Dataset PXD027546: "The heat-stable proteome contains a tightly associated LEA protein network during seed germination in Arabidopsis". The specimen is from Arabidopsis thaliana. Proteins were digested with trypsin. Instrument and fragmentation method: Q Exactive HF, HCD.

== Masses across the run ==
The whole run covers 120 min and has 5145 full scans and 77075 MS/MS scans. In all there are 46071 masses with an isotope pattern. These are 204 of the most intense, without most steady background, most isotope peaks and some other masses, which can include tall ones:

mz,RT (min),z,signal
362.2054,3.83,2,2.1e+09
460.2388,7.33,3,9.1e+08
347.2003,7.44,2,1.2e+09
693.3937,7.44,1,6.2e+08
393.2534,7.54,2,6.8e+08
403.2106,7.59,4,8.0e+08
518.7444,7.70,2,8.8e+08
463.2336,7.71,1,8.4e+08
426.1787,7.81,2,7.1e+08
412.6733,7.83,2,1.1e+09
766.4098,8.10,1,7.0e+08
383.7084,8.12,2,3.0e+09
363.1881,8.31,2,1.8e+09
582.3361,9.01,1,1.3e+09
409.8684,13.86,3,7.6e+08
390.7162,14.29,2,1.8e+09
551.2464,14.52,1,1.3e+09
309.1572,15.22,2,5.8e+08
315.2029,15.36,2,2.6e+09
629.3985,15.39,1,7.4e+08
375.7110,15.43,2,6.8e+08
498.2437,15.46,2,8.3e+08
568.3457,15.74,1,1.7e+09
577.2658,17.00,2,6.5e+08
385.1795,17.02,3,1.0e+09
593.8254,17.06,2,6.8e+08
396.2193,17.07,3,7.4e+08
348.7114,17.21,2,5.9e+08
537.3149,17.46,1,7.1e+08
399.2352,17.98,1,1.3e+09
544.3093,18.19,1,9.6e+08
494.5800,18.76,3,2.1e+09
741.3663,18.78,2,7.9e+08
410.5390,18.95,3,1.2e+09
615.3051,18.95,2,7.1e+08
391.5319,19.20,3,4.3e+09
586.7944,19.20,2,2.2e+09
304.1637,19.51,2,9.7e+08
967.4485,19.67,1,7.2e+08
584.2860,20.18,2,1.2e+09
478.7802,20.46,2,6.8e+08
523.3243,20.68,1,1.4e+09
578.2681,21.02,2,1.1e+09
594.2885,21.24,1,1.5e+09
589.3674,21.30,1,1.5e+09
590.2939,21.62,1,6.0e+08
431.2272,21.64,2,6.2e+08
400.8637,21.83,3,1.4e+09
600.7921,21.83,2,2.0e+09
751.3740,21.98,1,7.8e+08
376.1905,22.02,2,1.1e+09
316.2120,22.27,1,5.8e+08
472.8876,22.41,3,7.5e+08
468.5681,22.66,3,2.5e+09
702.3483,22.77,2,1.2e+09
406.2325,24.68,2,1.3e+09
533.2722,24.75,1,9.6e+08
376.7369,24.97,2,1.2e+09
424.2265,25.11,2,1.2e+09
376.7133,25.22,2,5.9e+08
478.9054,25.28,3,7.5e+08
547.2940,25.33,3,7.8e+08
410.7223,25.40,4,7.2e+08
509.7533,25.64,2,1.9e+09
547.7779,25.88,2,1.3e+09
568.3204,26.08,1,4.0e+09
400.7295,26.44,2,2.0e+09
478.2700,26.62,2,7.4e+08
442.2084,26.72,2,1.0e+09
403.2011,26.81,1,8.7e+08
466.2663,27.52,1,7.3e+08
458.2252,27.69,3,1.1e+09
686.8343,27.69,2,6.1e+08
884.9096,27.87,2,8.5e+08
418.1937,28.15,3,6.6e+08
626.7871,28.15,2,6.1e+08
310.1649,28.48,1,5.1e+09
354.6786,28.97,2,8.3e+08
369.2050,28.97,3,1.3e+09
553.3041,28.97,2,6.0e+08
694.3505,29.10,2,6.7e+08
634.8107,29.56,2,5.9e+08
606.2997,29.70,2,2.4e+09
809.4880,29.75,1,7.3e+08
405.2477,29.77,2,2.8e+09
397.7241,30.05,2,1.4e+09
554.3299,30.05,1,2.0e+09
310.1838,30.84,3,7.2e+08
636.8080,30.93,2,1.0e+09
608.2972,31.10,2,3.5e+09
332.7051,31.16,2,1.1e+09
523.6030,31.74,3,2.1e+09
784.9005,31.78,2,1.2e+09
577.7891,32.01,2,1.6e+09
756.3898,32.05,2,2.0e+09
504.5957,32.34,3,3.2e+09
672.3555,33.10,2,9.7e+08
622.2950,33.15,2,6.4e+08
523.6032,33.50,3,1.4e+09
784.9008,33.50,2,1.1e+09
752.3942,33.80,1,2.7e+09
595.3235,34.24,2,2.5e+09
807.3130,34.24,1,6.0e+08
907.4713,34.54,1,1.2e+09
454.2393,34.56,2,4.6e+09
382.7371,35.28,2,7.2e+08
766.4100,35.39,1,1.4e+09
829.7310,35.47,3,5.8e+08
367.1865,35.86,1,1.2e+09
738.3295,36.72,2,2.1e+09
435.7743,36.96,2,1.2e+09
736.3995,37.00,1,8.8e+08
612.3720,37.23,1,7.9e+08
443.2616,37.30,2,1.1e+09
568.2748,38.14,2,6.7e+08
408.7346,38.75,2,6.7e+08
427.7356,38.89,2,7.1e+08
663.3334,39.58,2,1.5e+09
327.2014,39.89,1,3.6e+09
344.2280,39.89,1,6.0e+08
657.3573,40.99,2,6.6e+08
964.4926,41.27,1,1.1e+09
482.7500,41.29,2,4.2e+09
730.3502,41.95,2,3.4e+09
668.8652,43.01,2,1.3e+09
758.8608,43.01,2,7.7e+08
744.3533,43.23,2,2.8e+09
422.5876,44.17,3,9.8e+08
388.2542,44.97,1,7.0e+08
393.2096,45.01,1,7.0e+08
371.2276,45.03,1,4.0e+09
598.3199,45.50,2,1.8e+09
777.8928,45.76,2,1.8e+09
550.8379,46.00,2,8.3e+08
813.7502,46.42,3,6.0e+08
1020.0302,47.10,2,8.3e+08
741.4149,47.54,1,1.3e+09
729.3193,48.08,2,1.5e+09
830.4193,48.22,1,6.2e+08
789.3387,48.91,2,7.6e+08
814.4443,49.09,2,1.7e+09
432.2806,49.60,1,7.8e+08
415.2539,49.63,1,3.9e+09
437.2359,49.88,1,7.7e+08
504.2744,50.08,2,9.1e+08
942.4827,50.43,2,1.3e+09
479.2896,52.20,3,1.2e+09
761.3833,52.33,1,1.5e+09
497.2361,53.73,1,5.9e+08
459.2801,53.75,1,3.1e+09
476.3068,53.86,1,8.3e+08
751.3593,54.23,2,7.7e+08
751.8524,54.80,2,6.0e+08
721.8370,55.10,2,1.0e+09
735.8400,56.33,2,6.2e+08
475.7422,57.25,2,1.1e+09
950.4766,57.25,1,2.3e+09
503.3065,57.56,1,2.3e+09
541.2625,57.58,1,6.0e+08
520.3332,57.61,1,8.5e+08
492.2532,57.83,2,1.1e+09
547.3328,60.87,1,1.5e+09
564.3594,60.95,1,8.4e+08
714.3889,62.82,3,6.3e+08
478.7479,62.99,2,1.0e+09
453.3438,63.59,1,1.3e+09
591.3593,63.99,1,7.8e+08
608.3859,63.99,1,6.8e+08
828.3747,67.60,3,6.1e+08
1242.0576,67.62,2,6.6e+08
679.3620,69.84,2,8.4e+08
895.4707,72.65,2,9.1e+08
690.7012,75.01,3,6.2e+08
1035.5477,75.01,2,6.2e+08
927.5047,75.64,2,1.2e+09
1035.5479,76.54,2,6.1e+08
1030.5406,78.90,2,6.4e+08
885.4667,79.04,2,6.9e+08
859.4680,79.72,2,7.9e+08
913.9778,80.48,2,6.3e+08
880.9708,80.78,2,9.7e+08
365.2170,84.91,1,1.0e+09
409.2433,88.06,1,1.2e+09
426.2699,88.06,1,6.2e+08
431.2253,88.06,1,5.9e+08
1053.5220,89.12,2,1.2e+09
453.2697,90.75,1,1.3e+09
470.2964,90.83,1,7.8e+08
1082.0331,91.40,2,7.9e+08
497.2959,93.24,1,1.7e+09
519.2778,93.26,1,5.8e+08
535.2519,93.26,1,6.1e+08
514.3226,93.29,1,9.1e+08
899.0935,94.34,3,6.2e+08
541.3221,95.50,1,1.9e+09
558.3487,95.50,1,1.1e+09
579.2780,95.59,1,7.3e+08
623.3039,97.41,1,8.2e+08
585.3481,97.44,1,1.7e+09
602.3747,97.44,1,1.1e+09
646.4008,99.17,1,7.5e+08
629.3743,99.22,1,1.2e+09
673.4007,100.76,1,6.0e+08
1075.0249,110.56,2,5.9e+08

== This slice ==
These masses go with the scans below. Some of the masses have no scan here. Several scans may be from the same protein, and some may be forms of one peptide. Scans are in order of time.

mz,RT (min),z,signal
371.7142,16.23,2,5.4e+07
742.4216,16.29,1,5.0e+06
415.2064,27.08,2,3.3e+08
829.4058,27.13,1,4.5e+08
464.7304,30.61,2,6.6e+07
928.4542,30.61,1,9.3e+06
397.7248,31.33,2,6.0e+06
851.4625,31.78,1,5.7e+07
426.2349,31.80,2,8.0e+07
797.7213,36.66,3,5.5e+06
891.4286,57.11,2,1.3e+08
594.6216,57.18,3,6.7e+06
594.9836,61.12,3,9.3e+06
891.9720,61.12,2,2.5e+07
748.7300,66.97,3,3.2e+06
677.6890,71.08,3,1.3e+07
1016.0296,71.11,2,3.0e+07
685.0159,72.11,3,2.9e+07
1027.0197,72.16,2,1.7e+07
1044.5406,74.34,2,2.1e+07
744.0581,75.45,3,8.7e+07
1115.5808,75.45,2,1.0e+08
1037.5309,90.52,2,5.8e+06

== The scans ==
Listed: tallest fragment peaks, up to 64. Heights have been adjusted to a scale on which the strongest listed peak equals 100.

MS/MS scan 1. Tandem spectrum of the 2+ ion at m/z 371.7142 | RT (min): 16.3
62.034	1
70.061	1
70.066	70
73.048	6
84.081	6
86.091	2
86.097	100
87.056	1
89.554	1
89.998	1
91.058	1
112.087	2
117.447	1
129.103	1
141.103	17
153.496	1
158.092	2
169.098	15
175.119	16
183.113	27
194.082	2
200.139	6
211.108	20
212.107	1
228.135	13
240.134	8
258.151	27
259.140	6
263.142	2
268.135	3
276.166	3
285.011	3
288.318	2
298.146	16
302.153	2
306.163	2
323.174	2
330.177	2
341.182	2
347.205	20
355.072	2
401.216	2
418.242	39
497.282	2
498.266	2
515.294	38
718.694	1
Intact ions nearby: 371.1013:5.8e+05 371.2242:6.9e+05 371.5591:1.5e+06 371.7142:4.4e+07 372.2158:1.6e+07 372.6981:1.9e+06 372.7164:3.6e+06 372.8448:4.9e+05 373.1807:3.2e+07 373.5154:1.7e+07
Possible identities:
1. LNPAATR, 0.99
From: Vicilin-like seed storage protein At3g22640 (PAP85, Q9LUJ7)
Fragment annotation: Imm-L/I at 86.097, Imm-P at 70.066, y(4) at 418.242, y(5) at 515.294, y(5)²⁺ at 258.151, b(2)-NH3 at 211.108, y(3) at 347.205, int. PA-CO at 141.103, y(1) at 175.119, int. PA at 169.098, b(2) at 228.135, int. PAA at 240.134, a(2) at 200.139, y(2)-NH3 at 259.140, y(2) at 276.166, y(3)-NH3 at 330.177, int. PAAT at 341.182, y(5)-NH3 at 498.266, Imm-R-NH3 at 112.087, y(4)-NH3 at 401.216, y(1)-NH3 at 158.092, y(5)-H2O at 497.282, Imm-N at 87.056

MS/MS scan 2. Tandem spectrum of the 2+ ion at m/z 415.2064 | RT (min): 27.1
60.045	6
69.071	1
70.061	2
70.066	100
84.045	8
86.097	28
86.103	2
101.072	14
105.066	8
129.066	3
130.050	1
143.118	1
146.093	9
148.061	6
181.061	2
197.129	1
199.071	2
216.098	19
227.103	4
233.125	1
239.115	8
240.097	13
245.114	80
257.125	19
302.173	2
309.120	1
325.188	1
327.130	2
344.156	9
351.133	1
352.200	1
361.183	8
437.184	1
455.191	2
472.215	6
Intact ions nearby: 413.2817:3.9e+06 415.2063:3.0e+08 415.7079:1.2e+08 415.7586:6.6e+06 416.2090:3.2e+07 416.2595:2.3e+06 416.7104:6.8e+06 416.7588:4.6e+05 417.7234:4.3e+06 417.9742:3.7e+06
Possible identities:
1. SQQQIPE, 0.90
2. SQQQLPE, 0.05
Mass alone cannot separate the I and L versions.
From: Vicilin-like seed storage protein At3g22640 (PAP85, Q9LUJ7) (or a close relative)
Fragment annotation for the first candidate: Imm-P at 70.066, y(2) at 245.114, Imm-L/I at 86.097, b(2) at 216.098, int. QQ at 257.125, Imm-Q at 101.072, b(3) at 344.156, Imm-E-H2O at 84.045, b(4) at 472.215, a(1) at 60.045, y(1) at 148.061, y(2)-H2O at 227.103, b(2)-NH3 at 199.071, b(3)-NH3 at 327.130, b(4)-NH3 at 455.191, y(1)-H2O at 130.050

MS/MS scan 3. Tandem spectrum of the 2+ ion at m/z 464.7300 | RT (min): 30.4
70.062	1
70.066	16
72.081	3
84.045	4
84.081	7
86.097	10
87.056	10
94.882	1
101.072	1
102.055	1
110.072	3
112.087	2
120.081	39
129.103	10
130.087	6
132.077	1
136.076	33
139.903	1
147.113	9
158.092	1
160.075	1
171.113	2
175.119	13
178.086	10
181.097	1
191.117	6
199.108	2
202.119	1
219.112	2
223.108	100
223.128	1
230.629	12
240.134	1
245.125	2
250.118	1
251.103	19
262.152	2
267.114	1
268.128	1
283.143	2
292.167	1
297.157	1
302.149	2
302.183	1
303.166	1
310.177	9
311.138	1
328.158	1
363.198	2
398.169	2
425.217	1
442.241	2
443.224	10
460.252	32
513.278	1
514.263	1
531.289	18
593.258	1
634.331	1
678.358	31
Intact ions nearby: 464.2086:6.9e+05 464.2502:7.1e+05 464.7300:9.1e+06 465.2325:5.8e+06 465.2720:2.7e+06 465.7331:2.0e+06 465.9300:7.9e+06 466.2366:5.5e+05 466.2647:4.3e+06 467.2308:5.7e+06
Possible identities:
1. SYFAPTSR, 0.99
From: Vicilin-like seed storage protein At3g22640 (PAP85, Q9LUJ7)
Fragment annotation: a(2) at 223.108, Imm-F at 120.081, Imm-Y at 136.076, y(4) at 460.252, y(6) at 678.358, b(2) at 251.103, y(5) at 531.289, Imm-P at 70.066, y(1) at 175.119, y(4)²⁺ at 230.629, y(4)-NH3 at 443.224, int. FA-CO at 191.117, int. YF-CO at 283.143, y(4)-H2O at 442.241, y(2) at 262.152, int. PT at 199.108, y(2)-NH3 at 245.125, Imm-R-NH3 at 112.087, int. PT-CO at 171.113, b(3) at 398.169, y(3) at 363.198, int. FA at 219.112, int. PT-H2O at 181.097, y(5)-NH3 at 514.263, y(5)-H2O at 513.278, y(1)-NH3 at 158.092, int. YF at 311.138

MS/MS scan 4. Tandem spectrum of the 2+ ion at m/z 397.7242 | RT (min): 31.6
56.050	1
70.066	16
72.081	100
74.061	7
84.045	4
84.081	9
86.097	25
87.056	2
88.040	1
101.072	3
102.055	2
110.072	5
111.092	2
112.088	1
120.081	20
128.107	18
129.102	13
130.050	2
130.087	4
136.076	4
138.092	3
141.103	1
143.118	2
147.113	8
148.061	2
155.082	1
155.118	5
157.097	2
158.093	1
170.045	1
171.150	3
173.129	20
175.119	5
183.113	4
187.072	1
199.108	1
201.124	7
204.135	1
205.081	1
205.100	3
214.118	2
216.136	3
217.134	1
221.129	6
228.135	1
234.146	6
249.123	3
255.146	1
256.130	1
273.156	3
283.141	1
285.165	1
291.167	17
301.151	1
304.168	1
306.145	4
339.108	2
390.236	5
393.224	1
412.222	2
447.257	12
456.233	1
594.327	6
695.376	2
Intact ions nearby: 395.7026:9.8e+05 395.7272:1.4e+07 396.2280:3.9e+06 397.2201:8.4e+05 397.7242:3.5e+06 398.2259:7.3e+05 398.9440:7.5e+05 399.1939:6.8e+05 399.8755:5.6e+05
Possible identities:
1. VTFGVGSK, 0.99
From: Vicilin-like seed storage protein At3g22640 (PAP85, Q9LUJ7)
Fragment annotation: Imm-V at 72.081, a(2) at 173.129, Imm-F at 120.081, y(3) at 291.167, y(1)-H2O at 129.102, y(5) at 447.257, Imm-K-NH3 at 84.081, y(1) at 147.113, Imm-T at 74.061, b(2) at 201.124, int. TF-CO at 221.129, y(6) at 594.327, y(2) at 234.146, y(4) at 390.236, int. TFG at 306.145, y(1)-NH3 at 130.087, b(2)-H2O at 183.113, y(3)-H2O at 273.156, y(2)-H2O at 216.136, int. TF at 249.123, int. GVG at 214.118, int. GV at 157.097, y(7) at 695.376, int. GVGS at 301.151, int. FGV at 304.168

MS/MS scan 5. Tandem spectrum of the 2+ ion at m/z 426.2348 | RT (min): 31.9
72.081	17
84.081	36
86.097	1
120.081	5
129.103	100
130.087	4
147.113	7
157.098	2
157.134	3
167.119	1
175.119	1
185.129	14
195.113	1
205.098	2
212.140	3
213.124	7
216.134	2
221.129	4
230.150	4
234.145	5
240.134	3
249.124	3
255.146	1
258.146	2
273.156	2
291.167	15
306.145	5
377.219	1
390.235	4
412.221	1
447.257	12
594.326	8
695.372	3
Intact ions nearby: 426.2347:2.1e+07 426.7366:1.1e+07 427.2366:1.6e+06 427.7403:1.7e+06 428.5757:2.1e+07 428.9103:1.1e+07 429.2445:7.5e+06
Compared with scan 4, this peptide measures about 57.02 Da heavier. The peaks in common include that scan's y(1), y(2), y(3), y(4), y(5), y(6) and y(7). Shifted by that mass: scan 4's b(2) to 258.146.
Possible identities:
1. [+57.0215]-VTFGVGSK, 0.90
From: Vicilin-like seed storage protein At3g22640 (PAP85, Q9LUJ7)
Fragment annotation: a(1) at 129.103, Imm-K-NH3 at 84.081, Imm-V at 72.081, y(3) at 291.167, y(5) at 447.257, y(6) at 594.326, y(1) at 147.113, y(2) at 234.145, int. TFG at 306.145, Imm-F at 120.081, y(4) at 390.235, a(2) at 230.150, int. TF-CO at 221.129, y(1)-NH3 at 130.087, y(7) at 695.372, b(2)-H2O at 240.134, int. TF at 249.124, y(3)-H2O at 273.156, y(2)-H2O at 216.134, b(2) at 258.146, int. FG at 205.098, b(1) at 157.098, a(3) at 377.219

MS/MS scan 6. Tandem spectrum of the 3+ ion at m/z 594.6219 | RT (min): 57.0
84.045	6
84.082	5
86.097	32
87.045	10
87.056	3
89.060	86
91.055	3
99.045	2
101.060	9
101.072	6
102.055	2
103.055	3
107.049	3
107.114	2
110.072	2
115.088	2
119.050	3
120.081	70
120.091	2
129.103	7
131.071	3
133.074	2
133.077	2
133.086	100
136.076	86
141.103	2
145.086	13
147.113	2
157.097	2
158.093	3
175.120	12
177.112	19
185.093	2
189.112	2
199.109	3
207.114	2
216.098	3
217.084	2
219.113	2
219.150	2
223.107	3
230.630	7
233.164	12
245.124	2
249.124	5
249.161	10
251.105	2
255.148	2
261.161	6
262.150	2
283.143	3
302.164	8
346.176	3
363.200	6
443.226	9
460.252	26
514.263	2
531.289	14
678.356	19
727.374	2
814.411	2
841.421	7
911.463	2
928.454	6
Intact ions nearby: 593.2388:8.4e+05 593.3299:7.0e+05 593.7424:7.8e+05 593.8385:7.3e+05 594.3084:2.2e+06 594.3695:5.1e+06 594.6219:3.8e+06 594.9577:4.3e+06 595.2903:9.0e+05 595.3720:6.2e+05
Compared with scan 3, this peptide measures about 853.40 Da heavier. Recurring here: scan 3's y(1), y(2), y(3), y(4), y(4)²⁺, y(5) and y(6).
Possible identities:
1. LFTSQNYSYFAPTSR, 0.99
From: Vicilin-like seed storage protein At3g22640 (PAP85, Q9LUJ7)
Fragment annotation: Imm-Y at 136.076, Imm-F at 120.081, Imm-L/I at 86.097, y(4) at 460.252, y(6) at 678.356, y(5) at 531.289, y(1) at 175.120, a(2) at 233.164, y(4)-NH3 at 443.226, y(7) at 841.421, y(4)²⁺ at 230.630, y(3) at 363.200, Imm-Q-NH3 at 84.045, Imm-Q at 101.072, b(2) at 261.161, y(8) at 928.454, int. FT at 249.124, int. SQ at 216.098, int. YS-CO at 223.107, y(3)-NH3 at 346.176, Imm-N at 87.056, y(1)-NH3 at 158.093, int. PT at 199.109, int. FA at 219.113, y(2)-NH3 at 245.124, y(2) at 262.150, y(5)-NH3 at 514.263, int. YS at 251.105

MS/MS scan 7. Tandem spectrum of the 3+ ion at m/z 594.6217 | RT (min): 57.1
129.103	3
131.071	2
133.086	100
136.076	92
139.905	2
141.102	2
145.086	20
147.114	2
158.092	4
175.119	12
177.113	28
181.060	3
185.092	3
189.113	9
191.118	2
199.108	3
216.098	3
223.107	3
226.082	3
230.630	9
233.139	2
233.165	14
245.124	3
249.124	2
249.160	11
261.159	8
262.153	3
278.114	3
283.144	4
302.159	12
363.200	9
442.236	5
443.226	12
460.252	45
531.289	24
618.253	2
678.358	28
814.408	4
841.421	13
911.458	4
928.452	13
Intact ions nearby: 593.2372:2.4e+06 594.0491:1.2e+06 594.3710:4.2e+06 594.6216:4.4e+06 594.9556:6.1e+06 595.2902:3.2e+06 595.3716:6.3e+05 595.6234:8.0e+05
Same precursor as scan 6 and at about the same time. The peaks in common include that scan's y(2), y(3), y(4), y(4)²⁺, y(5), y(6), y(7) and y(8).
Possible identities:
1. LFTSQNYSYFAPTSR, 0.99
From: Vicilin-like seed storage protein At3g22640 (PAP85, Q9LUJ7)
Fragment annotation: Imm-Y at 136.076, y(4) at 460.252, y(6) at 678.358, y(5) at 531.289, a(2) at 233.165, y(8) at 928.452, y(7) at 841.421, y(4)-NH3 at 443.226, y(1) at 175.119, y(4)²⁺ at 230.630, y(3) at 363.200, b(2) at 261.159, y(1)-NH3 at 158.092, int. SQ at 216.098, int. NY at 278.114, int. PT at 199.108, y(2)-NH3 at 245.124, y(2) at 262.153, int. FT at 249.124

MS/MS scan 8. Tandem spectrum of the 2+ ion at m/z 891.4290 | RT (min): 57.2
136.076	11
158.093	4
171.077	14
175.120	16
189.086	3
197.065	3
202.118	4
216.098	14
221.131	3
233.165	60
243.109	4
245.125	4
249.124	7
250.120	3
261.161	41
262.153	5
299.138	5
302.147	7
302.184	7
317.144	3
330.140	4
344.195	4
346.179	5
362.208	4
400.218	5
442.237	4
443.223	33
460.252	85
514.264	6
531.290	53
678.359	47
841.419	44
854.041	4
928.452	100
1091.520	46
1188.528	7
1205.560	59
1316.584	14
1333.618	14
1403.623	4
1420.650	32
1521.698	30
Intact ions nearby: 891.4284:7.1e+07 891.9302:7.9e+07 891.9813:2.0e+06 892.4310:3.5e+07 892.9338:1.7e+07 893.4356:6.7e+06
The same neutral mass as scan 7, in a different charge state and at about the same time. Shared peaks include scan 7's b(2), y(1), y(2), y(4), y(5), y(6), y(7) and y(8).
Possible identities:
1. LFTSQNYSYFAPTSR, 0.99
From: Vicilin-like seed storage protein At3g22640 (PAP85, Q9LUJ7)
Fragment annotation: y(8) at 928.452, y(4) at 460.252, a(2) at 233.165, y(10) at 1205.560, y(5) at 531.290, y(6) at 678.359, y(9) at 1091.520, y(7) at 841.419, b(2) at 261.161, y(4)-NH3 at 443.223, y(12) at 1420.650, y(13) at 1521.698, y(1) at 175.120, y(11) at 1333.618, int. TS-H2O at 171.077, int. SQ at 216.098, y(11)-NH3 at 1316.584, Imm-Y at 136.076, int. FT at 249.124, y(10)-NH3 at 1188.528, y(5)-NH3 at 514.264, int. TSQ-H2O at 299.138, y(2) at 262.153, y(1)-NH3 at 158.093, int. QN at 243.109, int. SQN at 330.140, y(12)-NH3 at 1403.623, b(3)-H2O at 344.195, y(2)-NH3 at 245.125, y(4)-H2O at 442.237, b(3) at 362.208, int. TS at 189.086, int. FT-CO at 221.131, int. TSQ at 317.144

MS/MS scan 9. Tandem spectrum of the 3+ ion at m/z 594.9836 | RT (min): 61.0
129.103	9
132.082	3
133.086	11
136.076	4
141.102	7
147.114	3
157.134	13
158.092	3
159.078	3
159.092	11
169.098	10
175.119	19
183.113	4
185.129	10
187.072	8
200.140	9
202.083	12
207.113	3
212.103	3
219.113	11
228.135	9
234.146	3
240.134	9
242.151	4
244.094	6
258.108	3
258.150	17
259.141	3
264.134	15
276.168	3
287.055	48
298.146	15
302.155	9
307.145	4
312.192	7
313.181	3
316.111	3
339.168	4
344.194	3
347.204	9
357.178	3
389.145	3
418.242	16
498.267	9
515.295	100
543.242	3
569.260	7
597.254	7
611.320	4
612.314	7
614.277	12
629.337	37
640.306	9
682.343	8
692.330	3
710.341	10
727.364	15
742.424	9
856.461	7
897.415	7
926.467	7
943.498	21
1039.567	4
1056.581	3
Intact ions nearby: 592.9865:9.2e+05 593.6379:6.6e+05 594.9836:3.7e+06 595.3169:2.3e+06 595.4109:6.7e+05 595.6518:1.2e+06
Relative to scan 1, the neutral mass is about 1040.52 Da heavier. Recurring here: scan 1's y(1), y(2), y(3), y(4), y(5) and y(5)²⁺.
Possible identities:
1. LAGEENLLSNLNPAATR, 0.99
From: Vicilin-like seed storage protein At3g22640 (PAP85, Q9LUJ7)
Fragment annotation: y(5) at 515.295, y(6) at 629.337, y(9) at 943.498, y(1) at 175.119, y(5)²⁺ at 258.150, y(4) at 418.242, b(7) at 727.364, a(2) at 157.134, b(6) at 614.277, int. SN at 202.083, b(7)-NH3 at 710.341, int. PA at 169.098, b(2) at 185.129, int. PAA at 240.134, y(3) at 347.204, int. NL at 228.135, y(7) at 742.424, y(5)-NH3 at 498.267, int. NL-CO at 200.140, int. GE at 187.072, y(9)-NH3 at 926.467, b(6)-NH3 at 597.254, int. PA-CO at 141.102, y(8) at 856.461, y(6)-NH3 at 612.314, int. EN at 244.094, int. ENL-H2O at 339.168, b(3) at 242.151, y(1)-NH3 at 158.092, y(2)-NH3 at 259.141, y(2) at 276.168, y(10) at 1056.581, int. ENL at 357.178, int. NP at 212.103, int. AGE at 258.108, int. GE-CO at 159.078

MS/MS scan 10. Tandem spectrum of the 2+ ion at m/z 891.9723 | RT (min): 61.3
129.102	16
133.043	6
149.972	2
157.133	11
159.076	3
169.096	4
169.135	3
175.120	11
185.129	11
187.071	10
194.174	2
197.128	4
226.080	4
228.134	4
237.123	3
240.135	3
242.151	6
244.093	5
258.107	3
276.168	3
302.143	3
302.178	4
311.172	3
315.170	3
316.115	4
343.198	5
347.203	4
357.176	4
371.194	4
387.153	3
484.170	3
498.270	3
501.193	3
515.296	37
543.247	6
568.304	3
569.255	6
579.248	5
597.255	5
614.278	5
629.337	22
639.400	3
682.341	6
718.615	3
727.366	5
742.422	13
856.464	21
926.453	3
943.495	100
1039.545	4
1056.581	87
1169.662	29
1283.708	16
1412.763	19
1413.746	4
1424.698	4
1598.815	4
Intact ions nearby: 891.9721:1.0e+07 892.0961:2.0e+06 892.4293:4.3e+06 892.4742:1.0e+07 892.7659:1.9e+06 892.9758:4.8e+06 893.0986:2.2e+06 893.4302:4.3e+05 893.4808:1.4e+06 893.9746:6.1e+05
Same neutral mass as scan 9, in a different charge state and at about the same time. Recurring here: that scan's y(2), y(3), y(5), y(6), y(7), y(8), y(9) and y(10).
Possible identities:
1. LAGEENLLSNLNPAATR, 0.99
From: Vicilin-like seed storage protein At3g22640 (PAP85, Q9LUJ7)
Fragment annotation: y(9) at 943.495, y(10) at 1056.581, y(5) at 515.296, y(11) at 1169.662, y(6) at 629.337, y(8) at 856.464, y(13) at 1412.763, y(12) at 1283.708, y(7) at 742.422, b(2) at 185.129, y(1) at 175.120, a(2) at 157.133, int. GE at 187.071, b(3) at 242.151, b(6) at 614.278, a(4) at 343.198, b(6)-NH3 at 597.255, b(7) at 727.366, int. EN at 244.093, b(4) at 371.194, y(3) at 347.203, int. NL at 228.134, y(15) at 1598.815, int. ENL at 357.176, int. GEE at 316.115, y(10)-NH3 at 1039.545, int. PA at 169.096, y(2) at 276.168, y(5)-NH3 at 498.270, int. PAA at 240.135, int. AGEE at 387.153, int. GE-CO at 159.076, int. LSN at 315.170, int. AGE at 258.107

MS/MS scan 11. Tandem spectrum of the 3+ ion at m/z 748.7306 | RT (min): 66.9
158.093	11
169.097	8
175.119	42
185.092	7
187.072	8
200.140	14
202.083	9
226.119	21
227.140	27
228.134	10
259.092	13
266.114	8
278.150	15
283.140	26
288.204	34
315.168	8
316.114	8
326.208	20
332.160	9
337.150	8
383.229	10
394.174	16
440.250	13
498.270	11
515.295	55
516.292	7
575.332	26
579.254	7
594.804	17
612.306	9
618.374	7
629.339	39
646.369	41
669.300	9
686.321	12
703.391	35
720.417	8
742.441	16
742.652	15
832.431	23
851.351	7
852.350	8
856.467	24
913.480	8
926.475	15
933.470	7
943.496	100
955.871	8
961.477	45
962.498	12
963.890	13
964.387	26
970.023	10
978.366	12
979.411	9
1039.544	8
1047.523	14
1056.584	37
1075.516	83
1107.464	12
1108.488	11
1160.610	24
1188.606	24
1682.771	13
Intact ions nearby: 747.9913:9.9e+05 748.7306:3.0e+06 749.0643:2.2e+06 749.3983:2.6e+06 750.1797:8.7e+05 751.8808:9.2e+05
Possible identities:
1. [+57.0215]-RTFLAGEENLLSNLNPAATR, 0.40
2. other, 0.60
From: Vicilin-like seed storage protein At3g22640 (PAP85, Q9LUJ7), if the peptide is right
Fragment annotation: y(9) at 943.496, b(9) at 1075.516, y(5) at 515.295, b(8) at 961.477, y(1) at 175.119, b(5) at 646.369, y(6) at 629.339, y(10) at 1056.584, b(6) at 703.391, b(4) at 575.332, int. NPA at 283.140, a(10) at 1160.610, y(8) at 856.467, b(10) at 1188.606, b(7) at 832.431, b(10)²⁺ at 594.804, y(9)-NH3 at 926.475, a(9) at 1047.523, int. NL-CO at 200.140, int. EE at 259.092, y(5)-NH3 at 498.270, b(2)²⁺ at 158.093, int. NL at 228.134, int. SN at 202.083, y(6)-NH3 at 612.306, int. GEE at 316.114, int. PA at 169.097, int. GE at 187.072, int. LSN at 315.168, a(5) at 618.374

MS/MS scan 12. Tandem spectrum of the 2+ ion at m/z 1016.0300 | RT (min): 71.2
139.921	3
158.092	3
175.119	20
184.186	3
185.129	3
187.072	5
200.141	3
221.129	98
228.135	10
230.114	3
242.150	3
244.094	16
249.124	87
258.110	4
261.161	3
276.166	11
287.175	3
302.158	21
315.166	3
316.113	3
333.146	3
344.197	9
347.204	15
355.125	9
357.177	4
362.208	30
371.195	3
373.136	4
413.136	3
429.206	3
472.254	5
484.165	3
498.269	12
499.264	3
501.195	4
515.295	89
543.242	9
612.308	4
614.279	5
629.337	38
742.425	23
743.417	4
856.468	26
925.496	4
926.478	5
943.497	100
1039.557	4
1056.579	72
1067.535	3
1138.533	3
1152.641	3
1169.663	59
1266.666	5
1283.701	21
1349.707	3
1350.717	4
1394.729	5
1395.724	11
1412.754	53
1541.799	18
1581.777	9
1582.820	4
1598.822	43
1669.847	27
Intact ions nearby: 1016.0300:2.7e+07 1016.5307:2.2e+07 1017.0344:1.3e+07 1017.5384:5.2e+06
Relative to scan 10, this peptide measures about 248.12 Da heavier. Recurring here: scan 10's y(7), y(8), y(9), y(10), y(11), y(12), y(13) and y(15).
Possible identities:
1. TFLAGEENLLSNLNPAATR, 0.99
From: Vicilin-like seed storage protein At3g22640 (PAP85, Q9LUJ7)
Fragment annotation: y(9) at 943.497, a(2) at 221.129, y(5) at 515.295, b(2) at 249.124, y(10) at 1056.579, y(11) at 1169.663, y(13) at 1412.754, y(15) at 1598.822, y(6) at 629.337, b(3) at 362.208, y(16) at 1669.847, y(8) at 856.468, y(7) at 742.425, y(12) at 1283.701, y(1) at 175.119, y(14) at 1541.799, int. EN at 244.094, y(3) at 347.204, y(5)-NH3 at 498.269, y(2) at 276.166, y(13)-NH3 at 1395.724, int. NL at 228.135, y(15)-NH3 at 1581.777, b(3)-H2O at 344.197, int. EEN-H2O at 355.125, y(13)-H2O at 1394.729, y(9)-NH3 at 926.478, int. GE at 187.072, y(9)²⁺ at 472.254, y(10)-NH3 at 1039.557, int. ENL at 357.177, int. EEN at 373.136, y(6)-NH3 at 612.308, int. AGE at 258.110, y(9)-H2O at 925.496, y(11)-NH3 at 1152.641, int. LA at 185.129, int. GEE at 316.113, int. FL at 261.161, int. NL-CO at 200.141, int. LAG at 242.150, int. LSN at 315.166, int. SNLN at 429.206, y(1)-NH3 at 158.092, int. LAGE at 371.195

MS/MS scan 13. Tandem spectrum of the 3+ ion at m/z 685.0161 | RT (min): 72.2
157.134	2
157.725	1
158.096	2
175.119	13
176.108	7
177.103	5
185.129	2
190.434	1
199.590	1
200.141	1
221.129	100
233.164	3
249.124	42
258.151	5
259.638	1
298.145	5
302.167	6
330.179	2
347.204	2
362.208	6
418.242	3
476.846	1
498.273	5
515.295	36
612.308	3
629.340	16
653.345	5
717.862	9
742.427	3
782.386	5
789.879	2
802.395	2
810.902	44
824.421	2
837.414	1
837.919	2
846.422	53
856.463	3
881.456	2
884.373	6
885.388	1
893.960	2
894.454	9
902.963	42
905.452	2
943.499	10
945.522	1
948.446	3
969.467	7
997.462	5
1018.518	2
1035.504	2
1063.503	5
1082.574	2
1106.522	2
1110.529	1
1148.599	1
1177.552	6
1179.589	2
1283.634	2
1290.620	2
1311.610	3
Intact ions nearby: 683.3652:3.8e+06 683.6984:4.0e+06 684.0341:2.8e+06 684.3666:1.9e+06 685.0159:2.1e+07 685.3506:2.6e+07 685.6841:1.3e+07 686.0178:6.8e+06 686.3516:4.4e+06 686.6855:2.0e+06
Against scan 12, this peptide measures about 21.98 Da heavier. The peaks in common include scan 12's b(3), y(1), y(3), y(5), y(6), y(7), y(8) and y(9).
Possible identities:
1. TFLAGEENLLSNLNPAATR, carrying a sodium ion in place of a proton (+21.982 Da) at an undetermined site, 0.90
From: Vicilin-like seed storage protein At3g22640 (PAP85, Q9LUJ7)
Fragment annotation: a(2) at 221.129, y(16)²⁺ at 846.422, y(15)²⁺ at 810.902, b(2) at 249.124, y(17)²⁺ at 902.963, y(5) at 515.295, y(6) at 629.340, y(1) at 175.119, y(9) at 943.499, y(17)-NH3²⁺ at 894.454, a(9) at 969.467, b(3) at 362.208, b(8) at 884.373, y(5)-NH3 at 498.273, y(14)²⁺ at 782.386, y(5)²⁺ at 258.151, b(9) at 997.462, b(12) at 1311.610, y(6)-NH3 at 612.308, y(4) at 418.242, y(7) at 742.427, y(8) at 856.463, y(15)-NH3²⁺ at 802.395, a(12) at 1283.634, y(17)-H2O²⁺ at 893.960, y(16)-H2O²⁺ M+1 at 837.919, y(3) at 347.204, int. LA at 185.129, int. LA-CO at 157.134, y(3)-NH3 at 330.179, y(16)-H2O²⁺ at 837.414

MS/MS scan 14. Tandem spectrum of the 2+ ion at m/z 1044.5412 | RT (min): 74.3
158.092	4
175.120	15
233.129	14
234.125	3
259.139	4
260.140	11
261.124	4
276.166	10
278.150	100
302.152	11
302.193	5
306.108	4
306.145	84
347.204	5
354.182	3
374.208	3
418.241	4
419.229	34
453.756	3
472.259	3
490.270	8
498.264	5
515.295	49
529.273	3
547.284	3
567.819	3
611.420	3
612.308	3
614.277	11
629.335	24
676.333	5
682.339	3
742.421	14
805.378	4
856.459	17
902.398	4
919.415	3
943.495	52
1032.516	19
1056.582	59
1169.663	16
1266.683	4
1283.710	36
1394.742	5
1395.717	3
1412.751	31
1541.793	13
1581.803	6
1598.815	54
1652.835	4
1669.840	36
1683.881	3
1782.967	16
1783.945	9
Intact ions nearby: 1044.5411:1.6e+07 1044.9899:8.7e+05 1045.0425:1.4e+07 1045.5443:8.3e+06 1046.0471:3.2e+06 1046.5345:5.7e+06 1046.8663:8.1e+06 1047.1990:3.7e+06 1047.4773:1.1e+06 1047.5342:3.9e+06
Against scan 12, the neutral mass is about 57.02 Da heavier. Recurring here: scan 12's y(9), y(10), y(11), y(12), y(13), y(14), y(15) and y(16). Moved by the same mass: scan 12's b(2) to 306.145, b(3) to 419.229.
Possible identities:
1. [+57.0215]-TFLAGEENLLSNLNPAATR, 0.55
2. other, 0.45
From: Vicilin-like seed storage protein At3g22640 (PAP85, Q9LUJ7), if the peptide is right
Fragment annotation: a(2) at 278.150, b(2) at 306.145, y(10) at 1056.582, y(15) at 1598.815, y(9) at 943.495, y(5) at 515.295, y(16) at 1669.840, y(12) at 1283.710, b(3) at 419.229, y(13) at 1412.751, y(6) at 629.335, y(8) at 856.459, y(11) at 1169.663, y(1) at 175.120, y(7) at 742.421, y(14) at 1541.793, y(2) at 276.166, b(4) at 490.270, y(15)-NH3 at 1581.803, y(3) at 347.204, y(13)-H2O at 1394.742, y(5)-NH3 at 498.264, b(6) at 676.333, y(12)-NH3 at 1266.683, b(7) at 805.378, y(4) at 418.241, b(15)-H2O at 1652.835, y(1)-NH3 at 158.092, b(8)-NH3 at 902.398, y(2)-NH3 at 259.139, b(8) at 919.415, b(5)-H2O at 529.273, y(13)-NH3 at 1395.717, b(5) at 547.284, y(6)-NH3 at 612.308

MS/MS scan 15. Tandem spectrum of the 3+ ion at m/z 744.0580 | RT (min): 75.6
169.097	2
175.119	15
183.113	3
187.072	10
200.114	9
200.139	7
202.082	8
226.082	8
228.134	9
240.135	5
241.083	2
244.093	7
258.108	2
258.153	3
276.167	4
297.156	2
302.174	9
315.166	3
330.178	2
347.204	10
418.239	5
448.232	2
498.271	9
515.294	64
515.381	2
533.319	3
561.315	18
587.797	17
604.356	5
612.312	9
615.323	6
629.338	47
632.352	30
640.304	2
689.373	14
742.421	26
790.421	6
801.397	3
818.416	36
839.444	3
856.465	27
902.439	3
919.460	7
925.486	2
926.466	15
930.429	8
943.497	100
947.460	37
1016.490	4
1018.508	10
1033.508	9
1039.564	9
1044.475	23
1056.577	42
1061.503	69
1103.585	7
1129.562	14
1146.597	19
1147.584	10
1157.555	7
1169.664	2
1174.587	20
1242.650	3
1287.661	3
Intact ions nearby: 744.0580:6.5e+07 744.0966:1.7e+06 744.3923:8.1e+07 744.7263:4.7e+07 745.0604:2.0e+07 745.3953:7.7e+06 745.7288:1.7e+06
Against scan 12, the neutral mass is about 199.11 Da heavier. Shared peaks include that scan's y(3), y(5), y(6), y(7), y(8), y(9), y(10) and y(11). Shifted by that mass: scan 12's b(2) to 448.232 (b(3) here), b(3) to 561.315 (b(4) here).
Possible identities:
1. [+43.0058]-RTFLAGEENLLSNLNPAATR, 0.85
2. other, 0.15
From: Vicilin-like seed storage protein At3g22640 (PAP85, Q9LUJ7)
Fragment annotation: y(9) at 943.497, b(9) at 1061.503, y(5) at 515.294, y(6) at 629.338, y(10) at 1056.577, b(8) at 947.460, b(7) at 818.416, b(5) at 632.352, y(8) at 856.465, y(7) at 742.421, b(9)-NH3 at 1044.475, b(10) at 1174.587, a(10) at 1146.597, b(4) at 561.315, b(10)²⁺ at 587.797, y(9)-NH3 at 926.466, y(1) at 175.119, b(6) at 689.373, int. GE at 187.072, y(3) at 347.204, y(5)-NH3 at 498.271, y(6)-NH3 at 612.312, a(9) at 1033.508, y(10)-NH3 at 1039.564, b(1) at 200.114, int. NL at 228.134, int. EN-H2O at 226.082, b(8)-NH3 at 930.429, int. SN at 202.082, int. EN at 244.093, b(10)-NH3 at 1157.555, a(8) at 919.460, int. NL-CO at 200.139, a(7) at 790.421, b(5)-NH3 at 615.323, y(4) at 418.239, a(5) at 604.356, int. PAA at 240.135, y(2) at 276.167, a(4) at 533.319, b(7)-NH3 at 801.397, int. LSN at 315.166, y(8)-NH3 at 839.444, b(11) at 1287.661, y(5)²⁺ at 258.153, b(3) at 448.232, y(9)-H2O at 925.486, y(11) at 1169.664, int. AGE at 258.108, int. PA at 169.097, y(3)-NH3 at 330.178, int. LSN-H2O at 297.156

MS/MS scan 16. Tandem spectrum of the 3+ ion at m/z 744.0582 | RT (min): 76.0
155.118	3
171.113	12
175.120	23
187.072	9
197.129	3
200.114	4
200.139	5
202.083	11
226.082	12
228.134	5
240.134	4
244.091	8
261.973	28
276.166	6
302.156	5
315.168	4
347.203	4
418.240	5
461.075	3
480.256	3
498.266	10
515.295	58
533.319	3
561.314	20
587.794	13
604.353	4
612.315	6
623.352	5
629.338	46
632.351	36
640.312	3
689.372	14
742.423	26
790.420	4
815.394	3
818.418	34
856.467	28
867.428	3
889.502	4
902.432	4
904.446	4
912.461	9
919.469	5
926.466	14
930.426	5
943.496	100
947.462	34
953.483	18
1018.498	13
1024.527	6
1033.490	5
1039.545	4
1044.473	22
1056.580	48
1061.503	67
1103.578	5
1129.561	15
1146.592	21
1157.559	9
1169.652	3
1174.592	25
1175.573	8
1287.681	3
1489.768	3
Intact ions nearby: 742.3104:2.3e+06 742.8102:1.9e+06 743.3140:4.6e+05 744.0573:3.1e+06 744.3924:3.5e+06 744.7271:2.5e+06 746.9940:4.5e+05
The same precursor as scan 15 and at about the same time. Shared peaks include that scan's y(4), y(5), y(6), y(7), y(8), y(9), y(10) and y(11).
Possible identities:
1. [+43.0058]-RTFLAGEENLLSNLNPAATR, 0.80
2. other, 0.20
From: Vicilin-like seed storage protein At3g22640 (PAP85, Q9LUJ7), if the peptide is right
Fragment annotation: y(9) at 943.496, b(9) at 1061.503, y(5) at 515.295, y(10) at 1056.580, y(6) at 629.338, b(5) at 632.351, b(8) at 947.462, b(7) at 818.418, y(8) at 856.467, y(7) at 742.423, b(10) at 1174.592, y(1) at 175.120, b(9)-NH3 at 1044.473, a(10) at 1146.592, b(4) at 561.314, b(6) at 689.372, y(9)-NH3 at 926.466, b(10)²⁺ at 587.794, int. EN-H2O at 226.082, int. SN at 202.083, y(5)-NH3 at 498.266, int. GE at 187.072, b(10)-NH3 at 1157.559, int. EN at 244.091, y(2) at 276.166, y(6)-NH3 at 612.315, a(8) at 919.469, int. NL at 228.134, int. NL-CO at 200.139, b(8)-NH3 at 930.426, y(4) at 418.240, int. PAA at 240.134, y(10)-NH3 at 1039.545, y(6)²⁺ at 315.168, a(7) at 790.420, b(1) at 200.114, y(3) at 347.203, a(5) at 604.353, b(11) at 1287.681, a(4) at 533.319, y(11) at 1169.652

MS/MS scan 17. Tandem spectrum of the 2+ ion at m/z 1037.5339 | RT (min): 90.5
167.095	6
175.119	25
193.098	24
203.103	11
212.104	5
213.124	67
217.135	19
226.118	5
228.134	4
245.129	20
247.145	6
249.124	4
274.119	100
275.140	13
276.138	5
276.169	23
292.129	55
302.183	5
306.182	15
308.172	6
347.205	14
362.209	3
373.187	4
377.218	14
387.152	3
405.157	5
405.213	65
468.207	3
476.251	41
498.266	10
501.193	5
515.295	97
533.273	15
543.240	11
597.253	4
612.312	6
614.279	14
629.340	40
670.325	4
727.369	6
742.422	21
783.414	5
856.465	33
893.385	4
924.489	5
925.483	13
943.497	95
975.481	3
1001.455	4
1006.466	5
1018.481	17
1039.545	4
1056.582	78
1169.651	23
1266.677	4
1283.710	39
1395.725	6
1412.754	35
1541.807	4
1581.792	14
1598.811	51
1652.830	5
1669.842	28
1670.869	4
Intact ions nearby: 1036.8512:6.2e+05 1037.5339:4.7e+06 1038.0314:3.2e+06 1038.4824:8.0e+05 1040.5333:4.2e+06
Against scan 12, the neutral mass is about 43.01 Da heavier. Recurring here: that scan's y(8), y(9), y(10), y(12), y(13), y(14), y(15) and y(16). Shifted by that mass: that scan's b(2) to 292.129, b(3) to 405.213.
Possible identities:
1. [+43.0058]-TFLAGEENLLSNLNPAATR, 0.90
From: Vicilin-like seed storage protein At3g22640 (PAP85, Q9LUJ7)
Fragment annotation: b(2)-H2O at 274.119, y(5) at 515.295, y(9) at 943.497, y(10) at 1056.582, b(3) at 405.213, b(2) at 292.129, y(15) at 1598.811, b(4) at 476.251, y(6) at 629.340, y(12) at 1283.710, y(13) at 1412.754, y(8) at 856.465, y(16) at 1669.842, y(1) at 175.119, y(2) at 276.169, y(7) at 742.422, b(9) at 1018.481, b(5) at 533.273, y(3) at 347.205, y(15)-NH3 at 1581.792, a(3) at 377.218, y(9)-H2O at 925.483, y(5)-NH3 at 498.266, y(6)-NH3 at 612.312, y(13)-NH3 at 1395.725, y(16)-NH3 at 1652.830, int. NP at 212.104, int. NL at 228.134, y(14) at 1541.807, y(10)-NH3 at 1039.545, y(12)-NH3 at 1266.677, b(9)-NH3 at 1001.455, int. AGEE at 387.152

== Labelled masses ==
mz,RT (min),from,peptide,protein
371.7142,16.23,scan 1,LNPAATR,PAP85
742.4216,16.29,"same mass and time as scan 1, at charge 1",LNPAATR,PAP85
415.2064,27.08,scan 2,SQQQIPE,PAP85 (or a close relative)
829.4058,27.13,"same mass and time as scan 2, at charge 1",SQQQIPE,PAP85 (or a close relative)
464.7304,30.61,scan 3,SYFAPTSR,PAP85
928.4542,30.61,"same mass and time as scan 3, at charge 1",SYFAPTSR,PAP85
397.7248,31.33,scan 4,VTFGVGSK,PAP85
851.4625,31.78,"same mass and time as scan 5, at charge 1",[+57.0215]-VTFGVGSK,PAP85
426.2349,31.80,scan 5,[+57.0215]-VTFGVGSK,PAP85
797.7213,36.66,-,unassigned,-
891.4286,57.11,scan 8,LFTSQNYSYFAPTSR,PAP85
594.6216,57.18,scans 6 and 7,LFTSQNYSYFAPTSR,PAP85
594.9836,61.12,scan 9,LAGEENLLSNLNPAATR,PAP85
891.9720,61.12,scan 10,LAGEENLLSNLNPAATR,PAP85
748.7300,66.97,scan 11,[+57.0215]-RTFLAGEENLLSNLNPAATR (only a guess),"PAP85, if the peptide is right"
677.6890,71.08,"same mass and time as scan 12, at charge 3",TFLAGEENLLSNLNPAATR,PAP85
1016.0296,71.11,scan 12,TFLAGEENLLSNLNPAATR,PAP85
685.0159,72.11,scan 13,TFLAGEENLLSNLNPAATR with a sodium ion in place of a proton (+21.982 Da); the site is not settled,PAP85
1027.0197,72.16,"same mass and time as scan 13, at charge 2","TFLAGEENLLSNLNPAATR plus a sodium ion in place of a proton (+21.982 Da), site not determined",PAP85
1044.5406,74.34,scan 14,[+57.0215]-TFLAGEENLLSNLNPAATR (uncertain),"PAP85, if the peptide is right"
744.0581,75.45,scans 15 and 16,[+43.0058]-RTFLAGEENLLSNLNPAATR,PAP85
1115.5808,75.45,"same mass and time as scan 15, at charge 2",[+43.0058]-RTFLAGEENLLSNLNPAATR,PAP85
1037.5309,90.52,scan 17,[+43.0058]-TFLAGEENLLSNLNPAATR,PAP85

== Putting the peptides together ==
- Scans 1, 2, 3, 4, 5, 6, 7, 8, 9, 10, 12, 13, 15 and 17: 8 peptides of Vicilin-like seed storage protein At3g22640 (PAP85, Q9LUJ7). These scans cover residues 418-445 and 450-471 of its 486 residues. 1 of the peptides could also come from a close relative. Scans 11, 14 and 16 may belong here too.